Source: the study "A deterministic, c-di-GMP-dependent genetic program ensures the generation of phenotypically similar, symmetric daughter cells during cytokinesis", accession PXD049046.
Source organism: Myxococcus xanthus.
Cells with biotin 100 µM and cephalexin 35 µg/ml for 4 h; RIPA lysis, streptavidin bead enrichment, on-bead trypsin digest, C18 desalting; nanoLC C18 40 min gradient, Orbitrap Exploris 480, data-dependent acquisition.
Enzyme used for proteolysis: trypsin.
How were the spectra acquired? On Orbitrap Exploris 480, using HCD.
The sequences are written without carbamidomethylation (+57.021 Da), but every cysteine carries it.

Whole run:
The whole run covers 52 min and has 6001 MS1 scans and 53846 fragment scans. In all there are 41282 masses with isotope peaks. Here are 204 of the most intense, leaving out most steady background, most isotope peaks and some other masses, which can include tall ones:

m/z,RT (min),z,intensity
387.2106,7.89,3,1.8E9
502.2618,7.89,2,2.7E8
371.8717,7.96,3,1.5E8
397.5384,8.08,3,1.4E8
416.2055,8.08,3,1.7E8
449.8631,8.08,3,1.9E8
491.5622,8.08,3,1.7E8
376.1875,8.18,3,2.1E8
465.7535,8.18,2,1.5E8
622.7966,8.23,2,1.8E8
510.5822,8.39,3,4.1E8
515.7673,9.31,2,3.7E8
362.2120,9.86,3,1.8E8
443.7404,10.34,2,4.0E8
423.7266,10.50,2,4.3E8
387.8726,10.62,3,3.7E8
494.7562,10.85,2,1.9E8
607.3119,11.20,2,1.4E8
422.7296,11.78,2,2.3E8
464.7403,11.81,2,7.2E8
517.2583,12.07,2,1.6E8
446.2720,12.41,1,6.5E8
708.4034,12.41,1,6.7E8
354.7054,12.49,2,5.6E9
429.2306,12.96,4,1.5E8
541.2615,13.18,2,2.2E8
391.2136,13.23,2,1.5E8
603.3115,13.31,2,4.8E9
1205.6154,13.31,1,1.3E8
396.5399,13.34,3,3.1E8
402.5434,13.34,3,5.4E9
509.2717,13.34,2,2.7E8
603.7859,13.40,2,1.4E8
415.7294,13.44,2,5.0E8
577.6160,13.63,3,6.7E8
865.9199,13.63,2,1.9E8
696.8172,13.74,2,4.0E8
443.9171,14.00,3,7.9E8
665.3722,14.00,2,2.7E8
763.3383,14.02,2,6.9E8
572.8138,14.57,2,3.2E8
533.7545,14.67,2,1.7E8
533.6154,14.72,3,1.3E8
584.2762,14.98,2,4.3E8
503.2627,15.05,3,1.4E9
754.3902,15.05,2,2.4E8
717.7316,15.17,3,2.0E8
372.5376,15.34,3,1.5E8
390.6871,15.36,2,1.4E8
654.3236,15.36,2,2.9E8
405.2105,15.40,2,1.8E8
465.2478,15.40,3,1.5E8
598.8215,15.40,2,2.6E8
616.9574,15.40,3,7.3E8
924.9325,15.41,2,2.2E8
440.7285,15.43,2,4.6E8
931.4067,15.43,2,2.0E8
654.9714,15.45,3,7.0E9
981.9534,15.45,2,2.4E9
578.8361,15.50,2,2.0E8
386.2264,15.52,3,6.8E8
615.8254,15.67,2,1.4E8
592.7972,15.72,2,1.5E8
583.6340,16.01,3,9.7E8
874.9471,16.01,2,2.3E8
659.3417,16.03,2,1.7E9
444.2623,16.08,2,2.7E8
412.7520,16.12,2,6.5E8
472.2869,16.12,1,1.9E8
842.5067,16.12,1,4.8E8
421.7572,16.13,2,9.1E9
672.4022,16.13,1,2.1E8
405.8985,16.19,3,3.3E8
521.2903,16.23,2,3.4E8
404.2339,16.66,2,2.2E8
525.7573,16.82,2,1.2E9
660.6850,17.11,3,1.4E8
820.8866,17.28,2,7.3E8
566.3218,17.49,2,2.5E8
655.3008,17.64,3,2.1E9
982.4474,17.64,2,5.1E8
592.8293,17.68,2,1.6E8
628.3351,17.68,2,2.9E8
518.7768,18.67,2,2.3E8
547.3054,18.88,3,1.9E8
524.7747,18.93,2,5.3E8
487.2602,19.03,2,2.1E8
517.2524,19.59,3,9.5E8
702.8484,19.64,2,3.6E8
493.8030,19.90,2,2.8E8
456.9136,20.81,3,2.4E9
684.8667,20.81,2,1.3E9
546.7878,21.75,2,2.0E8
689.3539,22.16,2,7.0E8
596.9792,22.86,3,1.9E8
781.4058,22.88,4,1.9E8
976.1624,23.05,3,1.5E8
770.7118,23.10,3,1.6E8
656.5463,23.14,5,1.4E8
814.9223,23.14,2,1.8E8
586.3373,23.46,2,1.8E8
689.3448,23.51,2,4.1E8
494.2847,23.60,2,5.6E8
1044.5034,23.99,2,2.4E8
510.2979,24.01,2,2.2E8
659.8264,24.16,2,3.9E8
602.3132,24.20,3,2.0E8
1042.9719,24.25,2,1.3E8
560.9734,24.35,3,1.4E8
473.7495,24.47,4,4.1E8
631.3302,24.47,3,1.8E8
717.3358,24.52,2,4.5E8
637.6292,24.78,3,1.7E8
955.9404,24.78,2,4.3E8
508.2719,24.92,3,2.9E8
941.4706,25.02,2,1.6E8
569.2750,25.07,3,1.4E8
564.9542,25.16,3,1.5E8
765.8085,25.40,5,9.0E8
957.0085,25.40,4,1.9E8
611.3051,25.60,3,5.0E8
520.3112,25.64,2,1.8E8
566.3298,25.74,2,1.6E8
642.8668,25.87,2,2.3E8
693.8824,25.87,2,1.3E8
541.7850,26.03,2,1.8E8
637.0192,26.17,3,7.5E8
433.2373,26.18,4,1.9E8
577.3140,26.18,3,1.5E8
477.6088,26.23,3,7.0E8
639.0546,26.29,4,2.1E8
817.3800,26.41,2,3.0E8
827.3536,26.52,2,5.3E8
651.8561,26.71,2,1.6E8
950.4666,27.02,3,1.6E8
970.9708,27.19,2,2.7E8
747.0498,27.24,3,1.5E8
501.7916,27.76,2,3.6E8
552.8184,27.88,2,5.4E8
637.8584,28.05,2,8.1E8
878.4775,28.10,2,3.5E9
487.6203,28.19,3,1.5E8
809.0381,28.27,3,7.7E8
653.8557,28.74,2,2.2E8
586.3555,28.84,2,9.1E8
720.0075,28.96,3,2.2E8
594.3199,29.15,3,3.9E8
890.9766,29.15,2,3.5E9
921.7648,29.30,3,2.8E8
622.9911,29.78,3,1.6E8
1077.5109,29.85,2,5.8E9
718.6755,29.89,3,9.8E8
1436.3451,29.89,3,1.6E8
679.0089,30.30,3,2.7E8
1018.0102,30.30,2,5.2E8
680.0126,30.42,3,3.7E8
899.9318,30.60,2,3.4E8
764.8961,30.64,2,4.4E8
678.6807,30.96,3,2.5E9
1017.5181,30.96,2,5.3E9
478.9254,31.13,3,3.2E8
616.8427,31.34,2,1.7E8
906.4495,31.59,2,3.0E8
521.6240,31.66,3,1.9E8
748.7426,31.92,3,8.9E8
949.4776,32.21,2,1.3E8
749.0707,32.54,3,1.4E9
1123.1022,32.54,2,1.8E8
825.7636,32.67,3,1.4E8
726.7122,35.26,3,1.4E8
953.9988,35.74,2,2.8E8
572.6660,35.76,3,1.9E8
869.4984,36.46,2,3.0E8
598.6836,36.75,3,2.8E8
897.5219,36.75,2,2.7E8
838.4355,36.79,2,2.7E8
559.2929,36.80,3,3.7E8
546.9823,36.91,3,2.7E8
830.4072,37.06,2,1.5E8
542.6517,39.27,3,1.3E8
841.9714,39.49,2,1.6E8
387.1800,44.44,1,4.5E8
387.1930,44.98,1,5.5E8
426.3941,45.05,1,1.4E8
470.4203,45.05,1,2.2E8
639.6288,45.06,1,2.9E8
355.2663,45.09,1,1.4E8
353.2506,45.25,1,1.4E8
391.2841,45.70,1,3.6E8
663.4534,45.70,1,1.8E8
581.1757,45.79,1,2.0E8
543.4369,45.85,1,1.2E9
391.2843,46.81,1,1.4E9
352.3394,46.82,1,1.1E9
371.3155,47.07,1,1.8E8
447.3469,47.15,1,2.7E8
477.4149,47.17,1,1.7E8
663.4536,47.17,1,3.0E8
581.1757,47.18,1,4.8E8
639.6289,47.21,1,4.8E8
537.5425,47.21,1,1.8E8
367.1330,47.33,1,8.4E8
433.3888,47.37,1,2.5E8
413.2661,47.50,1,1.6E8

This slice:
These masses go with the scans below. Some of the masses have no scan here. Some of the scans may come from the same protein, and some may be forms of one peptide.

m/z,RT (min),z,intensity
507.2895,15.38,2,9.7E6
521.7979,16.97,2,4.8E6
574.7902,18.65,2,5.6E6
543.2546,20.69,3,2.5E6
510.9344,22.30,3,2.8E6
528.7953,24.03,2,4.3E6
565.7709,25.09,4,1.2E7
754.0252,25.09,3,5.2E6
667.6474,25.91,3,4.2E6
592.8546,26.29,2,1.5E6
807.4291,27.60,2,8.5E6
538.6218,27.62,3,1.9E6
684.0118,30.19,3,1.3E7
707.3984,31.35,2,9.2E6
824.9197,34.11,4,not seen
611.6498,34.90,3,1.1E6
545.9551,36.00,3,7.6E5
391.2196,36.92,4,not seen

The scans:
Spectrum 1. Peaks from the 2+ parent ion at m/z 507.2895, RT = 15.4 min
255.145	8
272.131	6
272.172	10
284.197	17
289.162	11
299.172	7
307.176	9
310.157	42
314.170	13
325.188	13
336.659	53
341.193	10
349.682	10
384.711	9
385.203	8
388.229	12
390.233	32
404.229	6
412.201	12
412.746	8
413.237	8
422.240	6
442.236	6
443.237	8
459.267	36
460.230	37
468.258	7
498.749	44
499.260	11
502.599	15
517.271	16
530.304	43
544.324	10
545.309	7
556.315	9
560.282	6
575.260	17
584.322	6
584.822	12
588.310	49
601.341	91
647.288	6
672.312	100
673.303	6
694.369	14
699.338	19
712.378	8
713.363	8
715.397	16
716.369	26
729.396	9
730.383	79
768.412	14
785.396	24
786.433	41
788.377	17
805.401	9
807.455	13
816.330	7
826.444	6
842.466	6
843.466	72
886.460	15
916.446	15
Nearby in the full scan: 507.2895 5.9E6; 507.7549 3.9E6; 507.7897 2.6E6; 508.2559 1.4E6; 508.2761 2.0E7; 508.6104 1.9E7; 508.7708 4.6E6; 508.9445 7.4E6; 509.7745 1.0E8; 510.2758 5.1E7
Peak annotations: 601.341: y5, 730.383: y6, 284.197: b3, 413.237: b4, 584.322: y5-NH3, 712.378: y6-H2O, 713.363: y6-NH3, 694.369: b7-NH3
Top candidate: ALVEQVAQR (75%) or AVLEQVAQR (10%) or something else (15%)
From: PqqD family protein (HNV28_36960, A0A7Y4HPV8), if the peptide is right

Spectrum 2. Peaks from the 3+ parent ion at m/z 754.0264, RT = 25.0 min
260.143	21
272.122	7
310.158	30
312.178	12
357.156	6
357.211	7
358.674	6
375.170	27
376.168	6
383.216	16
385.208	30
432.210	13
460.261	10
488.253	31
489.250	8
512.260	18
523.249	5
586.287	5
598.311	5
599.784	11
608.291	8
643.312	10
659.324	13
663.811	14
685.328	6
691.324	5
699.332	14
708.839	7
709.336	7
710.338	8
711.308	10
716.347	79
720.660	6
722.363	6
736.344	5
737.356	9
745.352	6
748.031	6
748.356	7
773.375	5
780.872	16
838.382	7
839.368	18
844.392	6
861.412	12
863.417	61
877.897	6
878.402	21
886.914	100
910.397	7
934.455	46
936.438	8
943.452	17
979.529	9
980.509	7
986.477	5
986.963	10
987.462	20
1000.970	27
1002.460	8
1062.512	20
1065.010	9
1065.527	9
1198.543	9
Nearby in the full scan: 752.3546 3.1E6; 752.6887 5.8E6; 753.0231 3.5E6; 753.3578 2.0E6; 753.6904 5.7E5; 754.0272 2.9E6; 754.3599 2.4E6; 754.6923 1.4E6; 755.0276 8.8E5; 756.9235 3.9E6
Peak annotations: 312.178: y2, 383.216: y3, 512.260: y4, 659.324: y5, 716.347: y6, 358.674: y6^2, 863.417: y7, 432.210: y7^2, 934.455: y8, 1062.512: y9, 708.839: y10^2, 737.356: y11^2, 780.872: y12^2, 838.382: y13^2, 886.914: y14^2, 943.452: y15^2, 1000.970: y16^2, 1065.010: y17^2, 260.143: b2, 375.170: b3, 488.253: b4, 844.392: b8, 1198.543: b9, 599.784: b9^2, 663.811: b10^2, 699.332: b11^2, 523.249: y9-NH3^2, 877.897: y14-H2O^2, 878.402: y14-NH3^2, 357.156: b3-H2O, 460.261: a4, 748.031: precursor-H2O^3, 748.356: precursor-NH3^3, 357.211: internal-KDL, 711.308: internal-PDSGK[Biotin], 839.368: internal-PDSGK[Biotin]Q, 709.336: y10^2+i
Top candidate: MKDLPDSGK[Biotin]QAFGFEAHR (90%)
From: RNA polymerase sigma-70 factor, ECF subfamily (MXAN_6058, Q1CZI0)

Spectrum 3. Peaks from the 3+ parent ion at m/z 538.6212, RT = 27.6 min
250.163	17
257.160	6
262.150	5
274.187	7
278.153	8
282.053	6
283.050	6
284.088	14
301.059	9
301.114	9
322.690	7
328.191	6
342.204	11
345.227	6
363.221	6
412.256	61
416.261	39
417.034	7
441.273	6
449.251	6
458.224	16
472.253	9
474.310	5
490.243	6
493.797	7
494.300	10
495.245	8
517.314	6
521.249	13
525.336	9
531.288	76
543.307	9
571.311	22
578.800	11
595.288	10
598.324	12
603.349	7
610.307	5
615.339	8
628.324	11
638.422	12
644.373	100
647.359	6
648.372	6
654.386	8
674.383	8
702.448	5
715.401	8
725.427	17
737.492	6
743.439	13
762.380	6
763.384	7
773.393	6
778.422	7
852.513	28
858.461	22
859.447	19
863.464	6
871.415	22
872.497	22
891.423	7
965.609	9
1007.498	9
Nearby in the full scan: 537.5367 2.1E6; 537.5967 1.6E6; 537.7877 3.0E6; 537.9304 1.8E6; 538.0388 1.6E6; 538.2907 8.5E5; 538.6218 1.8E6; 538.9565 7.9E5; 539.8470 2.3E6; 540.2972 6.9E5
Peak annotations: 274.187: y2, 345.227: y3, 416.261: y4, 531.288: y5, 644.373: y6, 322.690: y6^2, 743.439: y7, 858.461: y8, 458.224: b4, 571.311: b5, 628.324: b6, 871.415: b8, 257.160: y2-NH3, 725.427: y7-H2O, 363.221: y7-H2O^2, 301.114: internal-GQD
Top candidate: IQTDIGQDVIDAAVR (99%)
From: Protein GrpE (grpE, A0A7Y4IFI6)

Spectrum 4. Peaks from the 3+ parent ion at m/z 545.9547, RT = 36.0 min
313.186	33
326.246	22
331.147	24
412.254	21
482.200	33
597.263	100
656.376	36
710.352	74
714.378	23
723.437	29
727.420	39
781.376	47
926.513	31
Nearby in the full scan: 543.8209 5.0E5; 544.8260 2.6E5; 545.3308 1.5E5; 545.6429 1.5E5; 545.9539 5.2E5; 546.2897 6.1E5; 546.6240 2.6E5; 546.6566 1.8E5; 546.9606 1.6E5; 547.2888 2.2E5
Peak annotations: 597.263: y5, 710.352: y6, 781.376: y7, 326.246: b3, 656.376: b6, 727.420: b7, 926.513: b9, 313.186: internal-LAQ, 331.147: internal-AQM, 482.200: internal-SEQH
Top candidate: VLLAQMAQALSEQHP (90%)
From: HEXXH motif domain-containing protein (MXAN_5173, Q1D1Z7)

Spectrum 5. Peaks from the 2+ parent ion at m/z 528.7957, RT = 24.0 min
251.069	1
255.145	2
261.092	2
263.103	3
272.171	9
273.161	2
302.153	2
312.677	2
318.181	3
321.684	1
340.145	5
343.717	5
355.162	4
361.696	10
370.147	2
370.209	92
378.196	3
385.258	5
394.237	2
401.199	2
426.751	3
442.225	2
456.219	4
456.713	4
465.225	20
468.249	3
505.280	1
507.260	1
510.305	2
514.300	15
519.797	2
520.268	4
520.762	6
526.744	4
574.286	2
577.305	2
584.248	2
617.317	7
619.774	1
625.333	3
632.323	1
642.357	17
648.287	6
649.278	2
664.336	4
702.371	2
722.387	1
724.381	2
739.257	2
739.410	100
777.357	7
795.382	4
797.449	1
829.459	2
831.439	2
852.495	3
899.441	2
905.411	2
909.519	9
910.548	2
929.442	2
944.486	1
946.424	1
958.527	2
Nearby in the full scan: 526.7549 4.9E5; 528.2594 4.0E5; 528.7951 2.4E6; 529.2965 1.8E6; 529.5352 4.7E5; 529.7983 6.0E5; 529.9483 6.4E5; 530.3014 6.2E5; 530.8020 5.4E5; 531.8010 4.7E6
Peak annotations: 272.171: y2, 385.258: y3, 514.300: y4, 642.357: y5, 321.684: y5^2, 739.410: y6, 370.209: y6^2, 852.495: y7, 426.751: y7^2, 909.519: y8, 318.181: b3, 255.145: y2-NH3, 625.333: y5-NH3, 312.677: y5-H2O^2, 722.387: y6-NH3, 361.696: y6-NH3^2, 355.162: internal-PQE, 468.249: internal-LPQE
Top candidate: FGLPQELPR (99%)
From: RNA polymerase sigma-70 factor, ECF subfamily (MXAN_6058, Q1CZI0)

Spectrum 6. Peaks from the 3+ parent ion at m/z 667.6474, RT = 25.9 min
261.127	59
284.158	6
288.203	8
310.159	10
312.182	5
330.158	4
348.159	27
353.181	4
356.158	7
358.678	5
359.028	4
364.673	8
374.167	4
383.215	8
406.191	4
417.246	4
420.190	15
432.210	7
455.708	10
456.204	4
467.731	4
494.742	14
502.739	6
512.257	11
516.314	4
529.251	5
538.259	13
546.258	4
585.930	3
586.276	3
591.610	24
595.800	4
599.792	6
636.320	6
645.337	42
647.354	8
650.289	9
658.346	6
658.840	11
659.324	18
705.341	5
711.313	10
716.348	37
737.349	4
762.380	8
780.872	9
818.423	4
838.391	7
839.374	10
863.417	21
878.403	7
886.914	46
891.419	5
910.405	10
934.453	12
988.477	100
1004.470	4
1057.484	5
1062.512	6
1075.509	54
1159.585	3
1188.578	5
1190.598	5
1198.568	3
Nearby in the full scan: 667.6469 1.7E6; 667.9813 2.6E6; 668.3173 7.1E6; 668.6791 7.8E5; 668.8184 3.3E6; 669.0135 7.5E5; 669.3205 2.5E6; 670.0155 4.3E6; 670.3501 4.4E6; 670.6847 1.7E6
Peak annotations: no assignments
Top candidate: unknown

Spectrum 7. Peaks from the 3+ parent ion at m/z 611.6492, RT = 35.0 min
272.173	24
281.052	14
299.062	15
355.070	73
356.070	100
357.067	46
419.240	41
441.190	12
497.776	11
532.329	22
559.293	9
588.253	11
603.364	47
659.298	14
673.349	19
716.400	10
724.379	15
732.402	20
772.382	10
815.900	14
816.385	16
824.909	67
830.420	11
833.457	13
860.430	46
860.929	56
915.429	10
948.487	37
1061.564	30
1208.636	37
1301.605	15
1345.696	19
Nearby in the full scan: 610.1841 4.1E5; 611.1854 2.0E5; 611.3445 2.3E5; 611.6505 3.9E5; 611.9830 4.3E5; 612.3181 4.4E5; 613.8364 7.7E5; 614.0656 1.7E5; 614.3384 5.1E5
Peak annotations: 272.173: y2, 419.240: y3, 532.329: y4, 603.364: y5, 732.402: y6, 833.457: y7, 948.487: y8, 1061.564: y9, 1208.636: y10, 1345.696: y11, 673.349: y11^2, 824.909: y14^2, 860.430: y15^2, 772.382: b7, 1301.605: b12, 815.900: y14-H2O^2, 816.385: y14-NH3^2, 441.190: internal-AMTH, 860.929: y15^2+i
Top candidate: IAAMTHFLDTEALFPR (99%)
From: RNA polymerase sigma-70 factor, ECF subfamily (MXAN_6058, Q1CZI0)

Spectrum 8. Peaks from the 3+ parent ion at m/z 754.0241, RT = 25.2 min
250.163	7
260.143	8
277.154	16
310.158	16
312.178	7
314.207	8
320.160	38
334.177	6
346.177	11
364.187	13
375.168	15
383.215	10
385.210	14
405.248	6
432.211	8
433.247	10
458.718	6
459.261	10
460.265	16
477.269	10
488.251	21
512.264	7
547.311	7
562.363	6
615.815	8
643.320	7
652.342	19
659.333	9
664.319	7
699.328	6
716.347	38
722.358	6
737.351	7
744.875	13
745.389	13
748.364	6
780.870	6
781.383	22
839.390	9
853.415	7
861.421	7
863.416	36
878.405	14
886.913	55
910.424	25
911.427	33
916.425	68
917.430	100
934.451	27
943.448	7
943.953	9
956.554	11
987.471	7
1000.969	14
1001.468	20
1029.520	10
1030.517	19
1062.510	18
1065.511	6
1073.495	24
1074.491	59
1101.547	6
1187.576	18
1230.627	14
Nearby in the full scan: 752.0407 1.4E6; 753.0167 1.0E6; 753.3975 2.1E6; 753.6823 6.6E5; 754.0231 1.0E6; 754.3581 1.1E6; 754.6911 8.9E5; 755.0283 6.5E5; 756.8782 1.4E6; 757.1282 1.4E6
Same precursor as scan 2 and at about the same time. Recurring here: that scan's y7^2, y8, y9, y11^2, y12^2, y14^2, y15^2 and y16^2.
Peak annotations: 312.178: y2, 383.215: y3, 659.333: y5, 716.347: y6, 863.416: y7, 432.211: y7^2, 934.451: y8, 1062.510: y9, 737.351: y11^2, 780.870: y12^2, 886.913: y14^2, 943.448: y15^2, 1000.969: y16^2, 260.143: b2, 375.168: b3, 488.251: b4, 699.328: b11^2, 917.430: y8-NH3, 878.405: y14-NH3^2, 943.953: y15^2+i, 1001.468: y16^2+i
Top candidate: MKDLPDSGK[Biotin]QAFGFEAHR (90%)
From: RNA polymerase sigma-70 factor, ECF subfamily (MXAN_6058, Q1CZI0)

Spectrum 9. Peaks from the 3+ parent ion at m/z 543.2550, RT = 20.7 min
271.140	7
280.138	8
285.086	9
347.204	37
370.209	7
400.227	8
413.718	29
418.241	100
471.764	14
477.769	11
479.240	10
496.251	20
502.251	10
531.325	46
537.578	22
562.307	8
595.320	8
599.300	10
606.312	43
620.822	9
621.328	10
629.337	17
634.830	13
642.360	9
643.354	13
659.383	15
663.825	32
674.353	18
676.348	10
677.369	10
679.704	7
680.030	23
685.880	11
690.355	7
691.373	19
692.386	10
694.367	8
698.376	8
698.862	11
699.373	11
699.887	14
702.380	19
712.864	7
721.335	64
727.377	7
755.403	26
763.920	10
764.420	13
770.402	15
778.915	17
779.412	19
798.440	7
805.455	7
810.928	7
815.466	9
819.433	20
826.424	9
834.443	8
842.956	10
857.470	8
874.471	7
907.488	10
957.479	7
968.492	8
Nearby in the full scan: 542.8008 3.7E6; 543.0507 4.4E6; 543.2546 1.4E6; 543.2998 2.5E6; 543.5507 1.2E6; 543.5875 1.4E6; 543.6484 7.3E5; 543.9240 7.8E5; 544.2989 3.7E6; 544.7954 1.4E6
Peak annotations: 496.251: y4, 595.320: y5, 968.492: y8, 606.312: y10^2, 663.825: y11^2, 721.335: y12^2, 537.578: precursor-NH3^3
Top candidate: WDDSRPEFVSAYR (99%)
From: HEXXH motif domain-containing protein (MXAN_5173, Q1D1Z7)
Probable co-eluting peptide: LQIEKDALARNEQQLATAR (4+), giving 347.204: y3, 418.241: y4, 531.325: y5, 659.383: y6, 798.440: b7

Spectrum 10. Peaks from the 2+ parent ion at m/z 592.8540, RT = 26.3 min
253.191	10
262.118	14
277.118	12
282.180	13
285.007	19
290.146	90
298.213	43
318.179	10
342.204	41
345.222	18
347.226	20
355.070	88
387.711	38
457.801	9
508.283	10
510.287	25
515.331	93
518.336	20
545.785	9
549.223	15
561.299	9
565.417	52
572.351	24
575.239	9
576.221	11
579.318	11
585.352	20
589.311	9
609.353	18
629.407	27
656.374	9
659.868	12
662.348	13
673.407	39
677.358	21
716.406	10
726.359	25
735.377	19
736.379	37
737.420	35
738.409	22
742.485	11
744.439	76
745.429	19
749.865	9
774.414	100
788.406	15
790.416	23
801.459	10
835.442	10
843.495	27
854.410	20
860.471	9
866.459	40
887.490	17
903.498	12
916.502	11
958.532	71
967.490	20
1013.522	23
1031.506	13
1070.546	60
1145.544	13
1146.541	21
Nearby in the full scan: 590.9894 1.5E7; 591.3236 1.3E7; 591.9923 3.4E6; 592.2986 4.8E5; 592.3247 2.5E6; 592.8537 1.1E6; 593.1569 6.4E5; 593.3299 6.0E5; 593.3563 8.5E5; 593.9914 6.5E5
Peak annotations: 345.222: y3, 515.331: y5, 572.351: y6, 673.407: y7, 744.439: y8, 843.495: y9, 958.532: y10, 342.204: b3, 656.374: y7-NH3
Top candidate: LLDVATGGLGLR (99%)
From: PilZ domain-containing protein (BHS09_12505, A0AAE6FYL8)

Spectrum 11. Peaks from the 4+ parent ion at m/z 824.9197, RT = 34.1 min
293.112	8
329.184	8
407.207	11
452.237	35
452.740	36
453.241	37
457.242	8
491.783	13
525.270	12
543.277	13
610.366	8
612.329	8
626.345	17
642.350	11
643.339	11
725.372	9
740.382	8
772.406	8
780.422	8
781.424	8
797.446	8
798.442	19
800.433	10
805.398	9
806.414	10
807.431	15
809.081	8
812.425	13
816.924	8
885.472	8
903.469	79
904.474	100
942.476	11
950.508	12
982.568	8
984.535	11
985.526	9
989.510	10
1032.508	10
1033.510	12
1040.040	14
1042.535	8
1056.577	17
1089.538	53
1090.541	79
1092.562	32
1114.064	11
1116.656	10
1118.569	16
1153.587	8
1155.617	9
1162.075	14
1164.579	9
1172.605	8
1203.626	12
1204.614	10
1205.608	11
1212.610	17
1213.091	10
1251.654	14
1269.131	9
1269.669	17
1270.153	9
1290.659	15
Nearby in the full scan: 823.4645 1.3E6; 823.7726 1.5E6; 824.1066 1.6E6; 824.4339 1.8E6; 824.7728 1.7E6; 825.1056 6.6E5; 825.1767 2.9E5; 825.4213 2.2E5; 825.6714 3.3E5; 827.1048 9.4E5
Peak annotations: no assignments
Top candidate: no reliable match
Some peaks fit a peptide that may have been co-isolated: VSVGEAVGVIAAQSIGEPGTQLTMR (3+), giving 407.207: y3, 543.277: b6, 642.350: b7, 806.414: y7, 903.469: y8, 1032.508: y9, 1089.538: y10

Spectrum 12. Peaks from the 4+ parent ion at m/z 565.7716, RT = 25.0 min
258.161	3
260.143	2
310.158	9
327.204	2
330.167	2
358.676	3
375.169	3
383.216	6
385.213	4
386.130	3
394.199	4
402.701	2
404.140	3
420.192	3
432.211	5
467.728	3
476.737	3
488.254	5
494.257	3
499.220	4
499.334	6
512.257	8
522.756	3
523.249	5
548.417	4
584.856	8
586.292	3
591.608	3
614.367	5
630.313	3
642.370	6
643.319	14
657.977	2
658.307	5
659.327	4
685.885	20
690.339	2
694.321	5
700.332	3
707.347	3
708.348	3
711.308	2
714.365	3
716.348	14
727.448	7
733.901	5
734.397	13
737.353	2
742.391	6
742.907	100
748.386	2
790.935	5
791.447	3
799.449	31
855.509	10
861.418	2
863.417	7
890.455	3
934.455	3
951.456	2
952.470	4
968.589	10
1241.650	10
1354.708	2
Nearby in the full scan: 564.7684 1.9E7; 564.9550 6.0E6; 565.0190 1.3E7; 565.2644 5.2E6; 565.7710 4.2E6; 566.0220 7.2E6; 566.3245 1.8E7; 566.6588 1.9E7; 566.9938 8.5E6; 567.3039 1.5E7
Same neutral mass as scan 2, in a different charge state and at about the same time. The peaks in common include that scan's y4, y5, y6, y6^2, y7, y7^2, y8 and y11^2.
Peak annotations: 383.216: y3, 512.257: y4, 659.327: y5, 330.167: y5^2, 716.348: y6, 358.676: y6^2, 863.417: y7, 432.211: y7^2, 934.455: y8, 467.728: y8^2, 737.353: y11^2, 591.608: y14^3, 260.143: b2, 375.169: b3, 488.254: b4, 700.332: b6, 522.756: y9-H2O^2, 523.249: y9-NH3^2
Top candidate: MKDLPDSGK[Biotin]QAFGFEAHR (90%)
From: RNA polymerase sigma-70 factor, ECF subfamily (MXAN_6058, Q1CZI0)

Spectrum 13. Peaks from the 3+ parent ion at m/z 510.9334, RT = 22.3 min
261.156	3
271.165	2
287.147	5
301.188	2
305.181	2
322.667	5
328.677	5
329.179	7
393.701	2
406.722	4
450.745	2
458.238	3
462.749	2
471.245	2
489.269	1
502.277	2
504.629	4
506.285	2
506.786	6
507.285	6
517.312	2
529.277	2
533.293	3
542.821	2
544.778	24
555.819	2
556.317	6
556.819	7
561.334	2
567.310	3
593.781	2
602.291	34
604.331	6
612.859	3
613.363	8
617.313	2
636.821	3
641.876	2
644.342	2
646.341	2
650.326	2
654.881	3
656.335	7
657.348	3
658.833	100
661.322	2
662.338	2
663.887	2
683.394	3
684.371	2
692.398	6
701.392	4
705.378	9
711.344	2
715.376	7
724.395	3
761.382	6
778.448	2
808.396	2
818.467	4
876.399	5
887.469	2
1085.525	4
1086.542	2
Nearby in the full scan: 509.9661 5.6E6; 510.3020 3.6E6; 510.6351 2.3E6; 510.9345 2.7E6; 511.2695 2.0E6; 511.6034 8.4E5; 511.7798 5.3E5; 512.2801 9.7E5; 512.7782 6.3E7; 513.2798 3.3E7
Peak annotations: 458.238: y4, 656.335: y6, 406.722: y7^2, 471.245: y8^2, 544.778: y9^2, 602.291: y10^2, 658.833: y11^2, 715.376: y12^2, 650.326: b11^2, 593.781: y10-NH3^2, 489.269: internal-LLDF
Top candidate: TLLDFERPTPEGR (99%)
From: HEXXH motif domain-containing protein (MXAN_5173, Q1D1Z7)

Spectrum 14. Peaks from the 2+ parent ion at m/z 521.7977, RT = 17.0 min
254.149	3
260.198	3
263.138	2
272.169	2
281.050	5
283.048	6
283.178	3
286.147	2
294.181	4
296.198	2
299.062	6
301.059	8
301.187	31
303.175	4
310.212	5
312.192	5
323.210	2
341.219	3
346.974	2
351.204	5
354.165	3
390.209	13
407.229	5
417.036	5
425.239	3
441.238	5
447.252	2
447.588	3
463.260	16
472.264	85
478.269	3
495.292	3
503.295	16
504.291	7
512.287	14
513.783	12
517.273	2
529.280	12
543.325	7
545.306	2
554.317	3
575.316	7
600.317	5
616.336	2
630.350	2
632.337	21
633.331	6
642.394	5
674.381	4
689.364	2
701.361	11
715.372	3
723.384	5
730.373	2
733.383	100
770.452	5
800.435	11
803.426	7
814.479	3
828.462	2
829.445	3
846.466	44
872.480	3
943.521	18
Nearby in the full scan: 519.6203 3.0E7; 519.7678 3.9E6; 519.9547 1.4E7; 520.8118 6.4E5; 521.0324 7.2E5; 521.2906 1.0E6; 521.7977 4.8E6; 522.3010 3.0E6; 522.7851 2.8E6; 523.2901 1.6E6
Peak annotations: 303.175: y3, 390.209: y4, 503.295: y5, 632.337: y6, 733.383: y7, 846.466: y8, 943.521: y9, 472.264: y9^2, 310.212: b3, 286.147: y3-NH3, 715.372: y7-H2O, 828.462: y8-H2O, 829.445: y8-NH3, 463.260: y9-H2O^2, 294.181: internal-PIT-H2O, 312.192: internal-PIT, 554.317: internal-PITEL
Top candidate: VPITELSGAR (99%)
From: Endonuclease MutS2 (mutS2, Q1D4Q8)
Probable co-eluting peptide: QLVTAPMPGK (2+), giving 301.187: y3, 341.219: b3, 529.280: y5, 600.317: y6, 701.361: y7, 800.435: y8

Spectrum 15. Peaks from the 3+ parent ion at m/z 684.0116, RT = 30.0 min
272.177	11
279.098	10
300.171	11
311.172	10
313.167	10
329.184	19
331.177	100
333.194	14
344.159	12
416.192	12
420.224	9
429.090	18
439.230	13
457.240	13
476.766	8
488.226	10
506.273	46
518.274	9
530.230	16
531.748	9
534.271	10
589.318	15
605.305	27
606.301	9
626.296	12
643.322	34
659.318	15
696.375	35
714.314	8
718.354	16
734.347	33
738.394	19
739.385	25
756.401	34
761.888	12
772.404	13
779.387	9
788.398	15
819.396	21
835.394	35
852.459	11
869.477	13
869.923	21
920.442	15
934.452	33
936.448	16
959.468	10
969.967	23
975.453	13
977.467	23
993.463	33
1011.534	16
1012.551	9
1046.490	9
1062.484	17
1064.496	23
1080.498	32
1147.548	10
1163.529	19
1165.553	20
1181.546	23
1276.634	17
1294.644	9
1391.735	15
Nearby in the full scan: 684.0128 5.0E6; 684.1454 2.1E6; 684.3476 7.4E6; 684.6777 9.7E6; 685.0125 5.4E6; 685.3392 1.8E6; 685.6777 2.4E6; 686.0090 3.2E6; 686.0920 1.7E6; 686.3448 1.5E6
Peak annotations: no assignments
Top candidate: no reliable match

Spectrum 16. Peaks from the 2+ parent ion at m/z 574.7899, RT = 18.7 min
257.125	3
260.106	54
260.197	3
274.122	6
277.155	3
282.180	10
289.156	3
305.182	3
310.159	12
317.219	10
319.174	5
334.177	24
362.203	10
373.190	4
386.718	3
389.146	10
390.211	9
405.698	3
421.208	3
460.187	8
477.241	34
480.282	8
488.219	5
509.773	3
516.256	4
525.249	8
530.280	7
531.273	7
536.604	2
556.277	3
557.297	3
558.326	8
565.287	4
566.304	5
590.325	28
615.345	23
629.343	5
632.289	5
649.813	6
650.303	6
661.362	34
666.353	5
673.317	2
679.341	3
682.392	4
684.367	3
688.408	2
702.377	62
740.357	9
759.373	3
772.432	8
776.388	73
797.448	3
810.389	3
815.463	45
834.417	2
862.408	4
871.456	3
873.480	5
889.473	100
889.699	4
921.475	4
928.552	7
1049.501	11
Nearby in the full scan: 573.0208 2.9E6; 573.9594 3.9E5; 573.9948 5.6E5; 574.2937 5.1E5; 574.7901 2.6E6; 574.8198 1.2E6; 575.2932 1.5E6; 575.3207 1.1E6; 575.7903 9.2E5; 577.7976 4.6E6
Peak annotations: 319.174: y3, 390.211: y4, 477.241: y5, 590.325: y6, 661.362: y7, 776.388: y8, 889.473: y9, 1049.501: y10, 260.106: b2, 373.190: b3, 488.219: b4, 759.373: b7, 871.456: y9-H2O, 274.122: internal-CL, 389.146: internal-CLD, 460.187: internal-CLDA
Top candidate: VCLDALSASGR (99%)
From: RNA polymerase sigma-70 factor, ECF subfamily (MXAN_6058, Q1CZI0)
Probable co-eluting peptide: GYIISGPVGTGK (2+), giving 305.182: y3, 334.177: b3, 362.203: y4, 558.326: y6, 615.345: y7, 702.377: y8, 815.463: y9, 928.552: y10

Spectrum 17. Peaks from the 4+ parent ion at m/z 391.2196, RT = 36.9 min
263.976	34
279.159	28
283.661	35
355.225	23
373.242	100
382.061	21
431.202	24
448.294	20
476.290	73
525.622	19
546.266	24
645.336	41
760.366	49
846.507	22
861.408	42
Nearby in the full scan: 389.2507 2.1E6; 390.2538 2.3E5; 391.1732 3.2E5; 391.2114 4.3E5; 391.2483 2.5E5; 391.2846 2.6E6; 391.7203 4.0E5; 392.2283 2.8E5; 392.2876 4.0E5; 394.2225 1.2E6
Peak annotations: no assignments
Top candidate: no peptide assigned
Some peaks fit a peptide that may have been co-isolated: KFSLILTDVDHFK (4+), giving 476.290: b4, 546.266: y4, 645.336: y5, 760.366: y6, 861.408: y7

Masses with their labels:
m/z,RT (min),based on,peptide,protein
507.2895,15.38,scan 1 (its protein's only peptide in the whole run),ALVEQVAQR (uncertain),"PqqD family protein (A0A7Y4HPV8), if the peptide is right (rests on one peptide)"
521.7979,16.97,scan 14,VPITELSGAR,mutS2
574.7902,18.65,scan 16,VCLDALSASGR,"RNA polymerase sigma-70 factor, ECF subfamily (Q1CZI0)"
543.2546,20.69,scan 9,WDDSRPEFVSAYR,HEXXH motif domain-containing protein (Q1D1Z7)
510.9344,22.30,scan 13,TLLDFERPTPEGR,HEXXH motif domain-containing protein (Q1D1Z7)
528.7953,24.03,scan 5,FGLPQELPR,"RNA polymerase sigma-70 factor, ECF subfamily (Q1CZI0)"
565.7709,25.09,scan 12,MKDLPDSGK[Biotin]QAFGFEAHR,"RNA polymerase sigma-70 factor, ECF subfamily (Q1CZI0)"
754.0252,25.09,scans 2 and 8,MKDLPDSGK[Biotin]QAFGFEAHR,"RNA polymerase sigma-70 factor, ECF subfamily (Q1CZI0)"
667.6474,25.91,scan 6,not assigned,-
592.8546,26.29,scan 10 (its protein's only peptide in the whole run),LLDVATGGLGLR,PilZ domain-containing protein (A0AAE6FYL8) (rests on one peptide)
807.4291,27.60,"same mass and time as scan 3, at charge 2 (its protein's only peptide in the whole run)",IQTDIGQDVIDAAVR,grpE (rests on one peptide)
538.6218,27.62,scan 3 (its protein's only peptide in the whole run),IQTDIGQDVIDAAVR,grpE (rests on one peptide)
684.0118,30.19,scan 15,not assigned,-
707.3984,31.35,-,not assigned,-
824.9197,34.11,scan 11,not assigned,-
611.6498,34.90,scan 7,IAAMTHFLDTEALFPR,"RNA polymerase sigma-70 factor, ECF subfamily (Q1CZI0)"
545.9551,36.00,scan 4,VLLAQMAQALSEQHP,HEXXH motif domain-containing protein (Q1D1Z7)
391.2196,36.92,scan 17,not assigned,-

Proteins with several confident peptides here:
- Scans 2, 5, 7, 8, 12 and 16: 4 peptides of RNA polymerase sigma-70 factor, ECF subfamily (MXAN_6058, Q1CZI0). These scans cover residues 2-19, 71-81 and 302-326 of its 326 residues.
- Scans 4, 9 and 13: 3 peptides of HEXXH motif domain-containing protein (MXAN_5173, Q1D1Z7). These scans cover residues 321-333 and 387-414 of its 473 residues.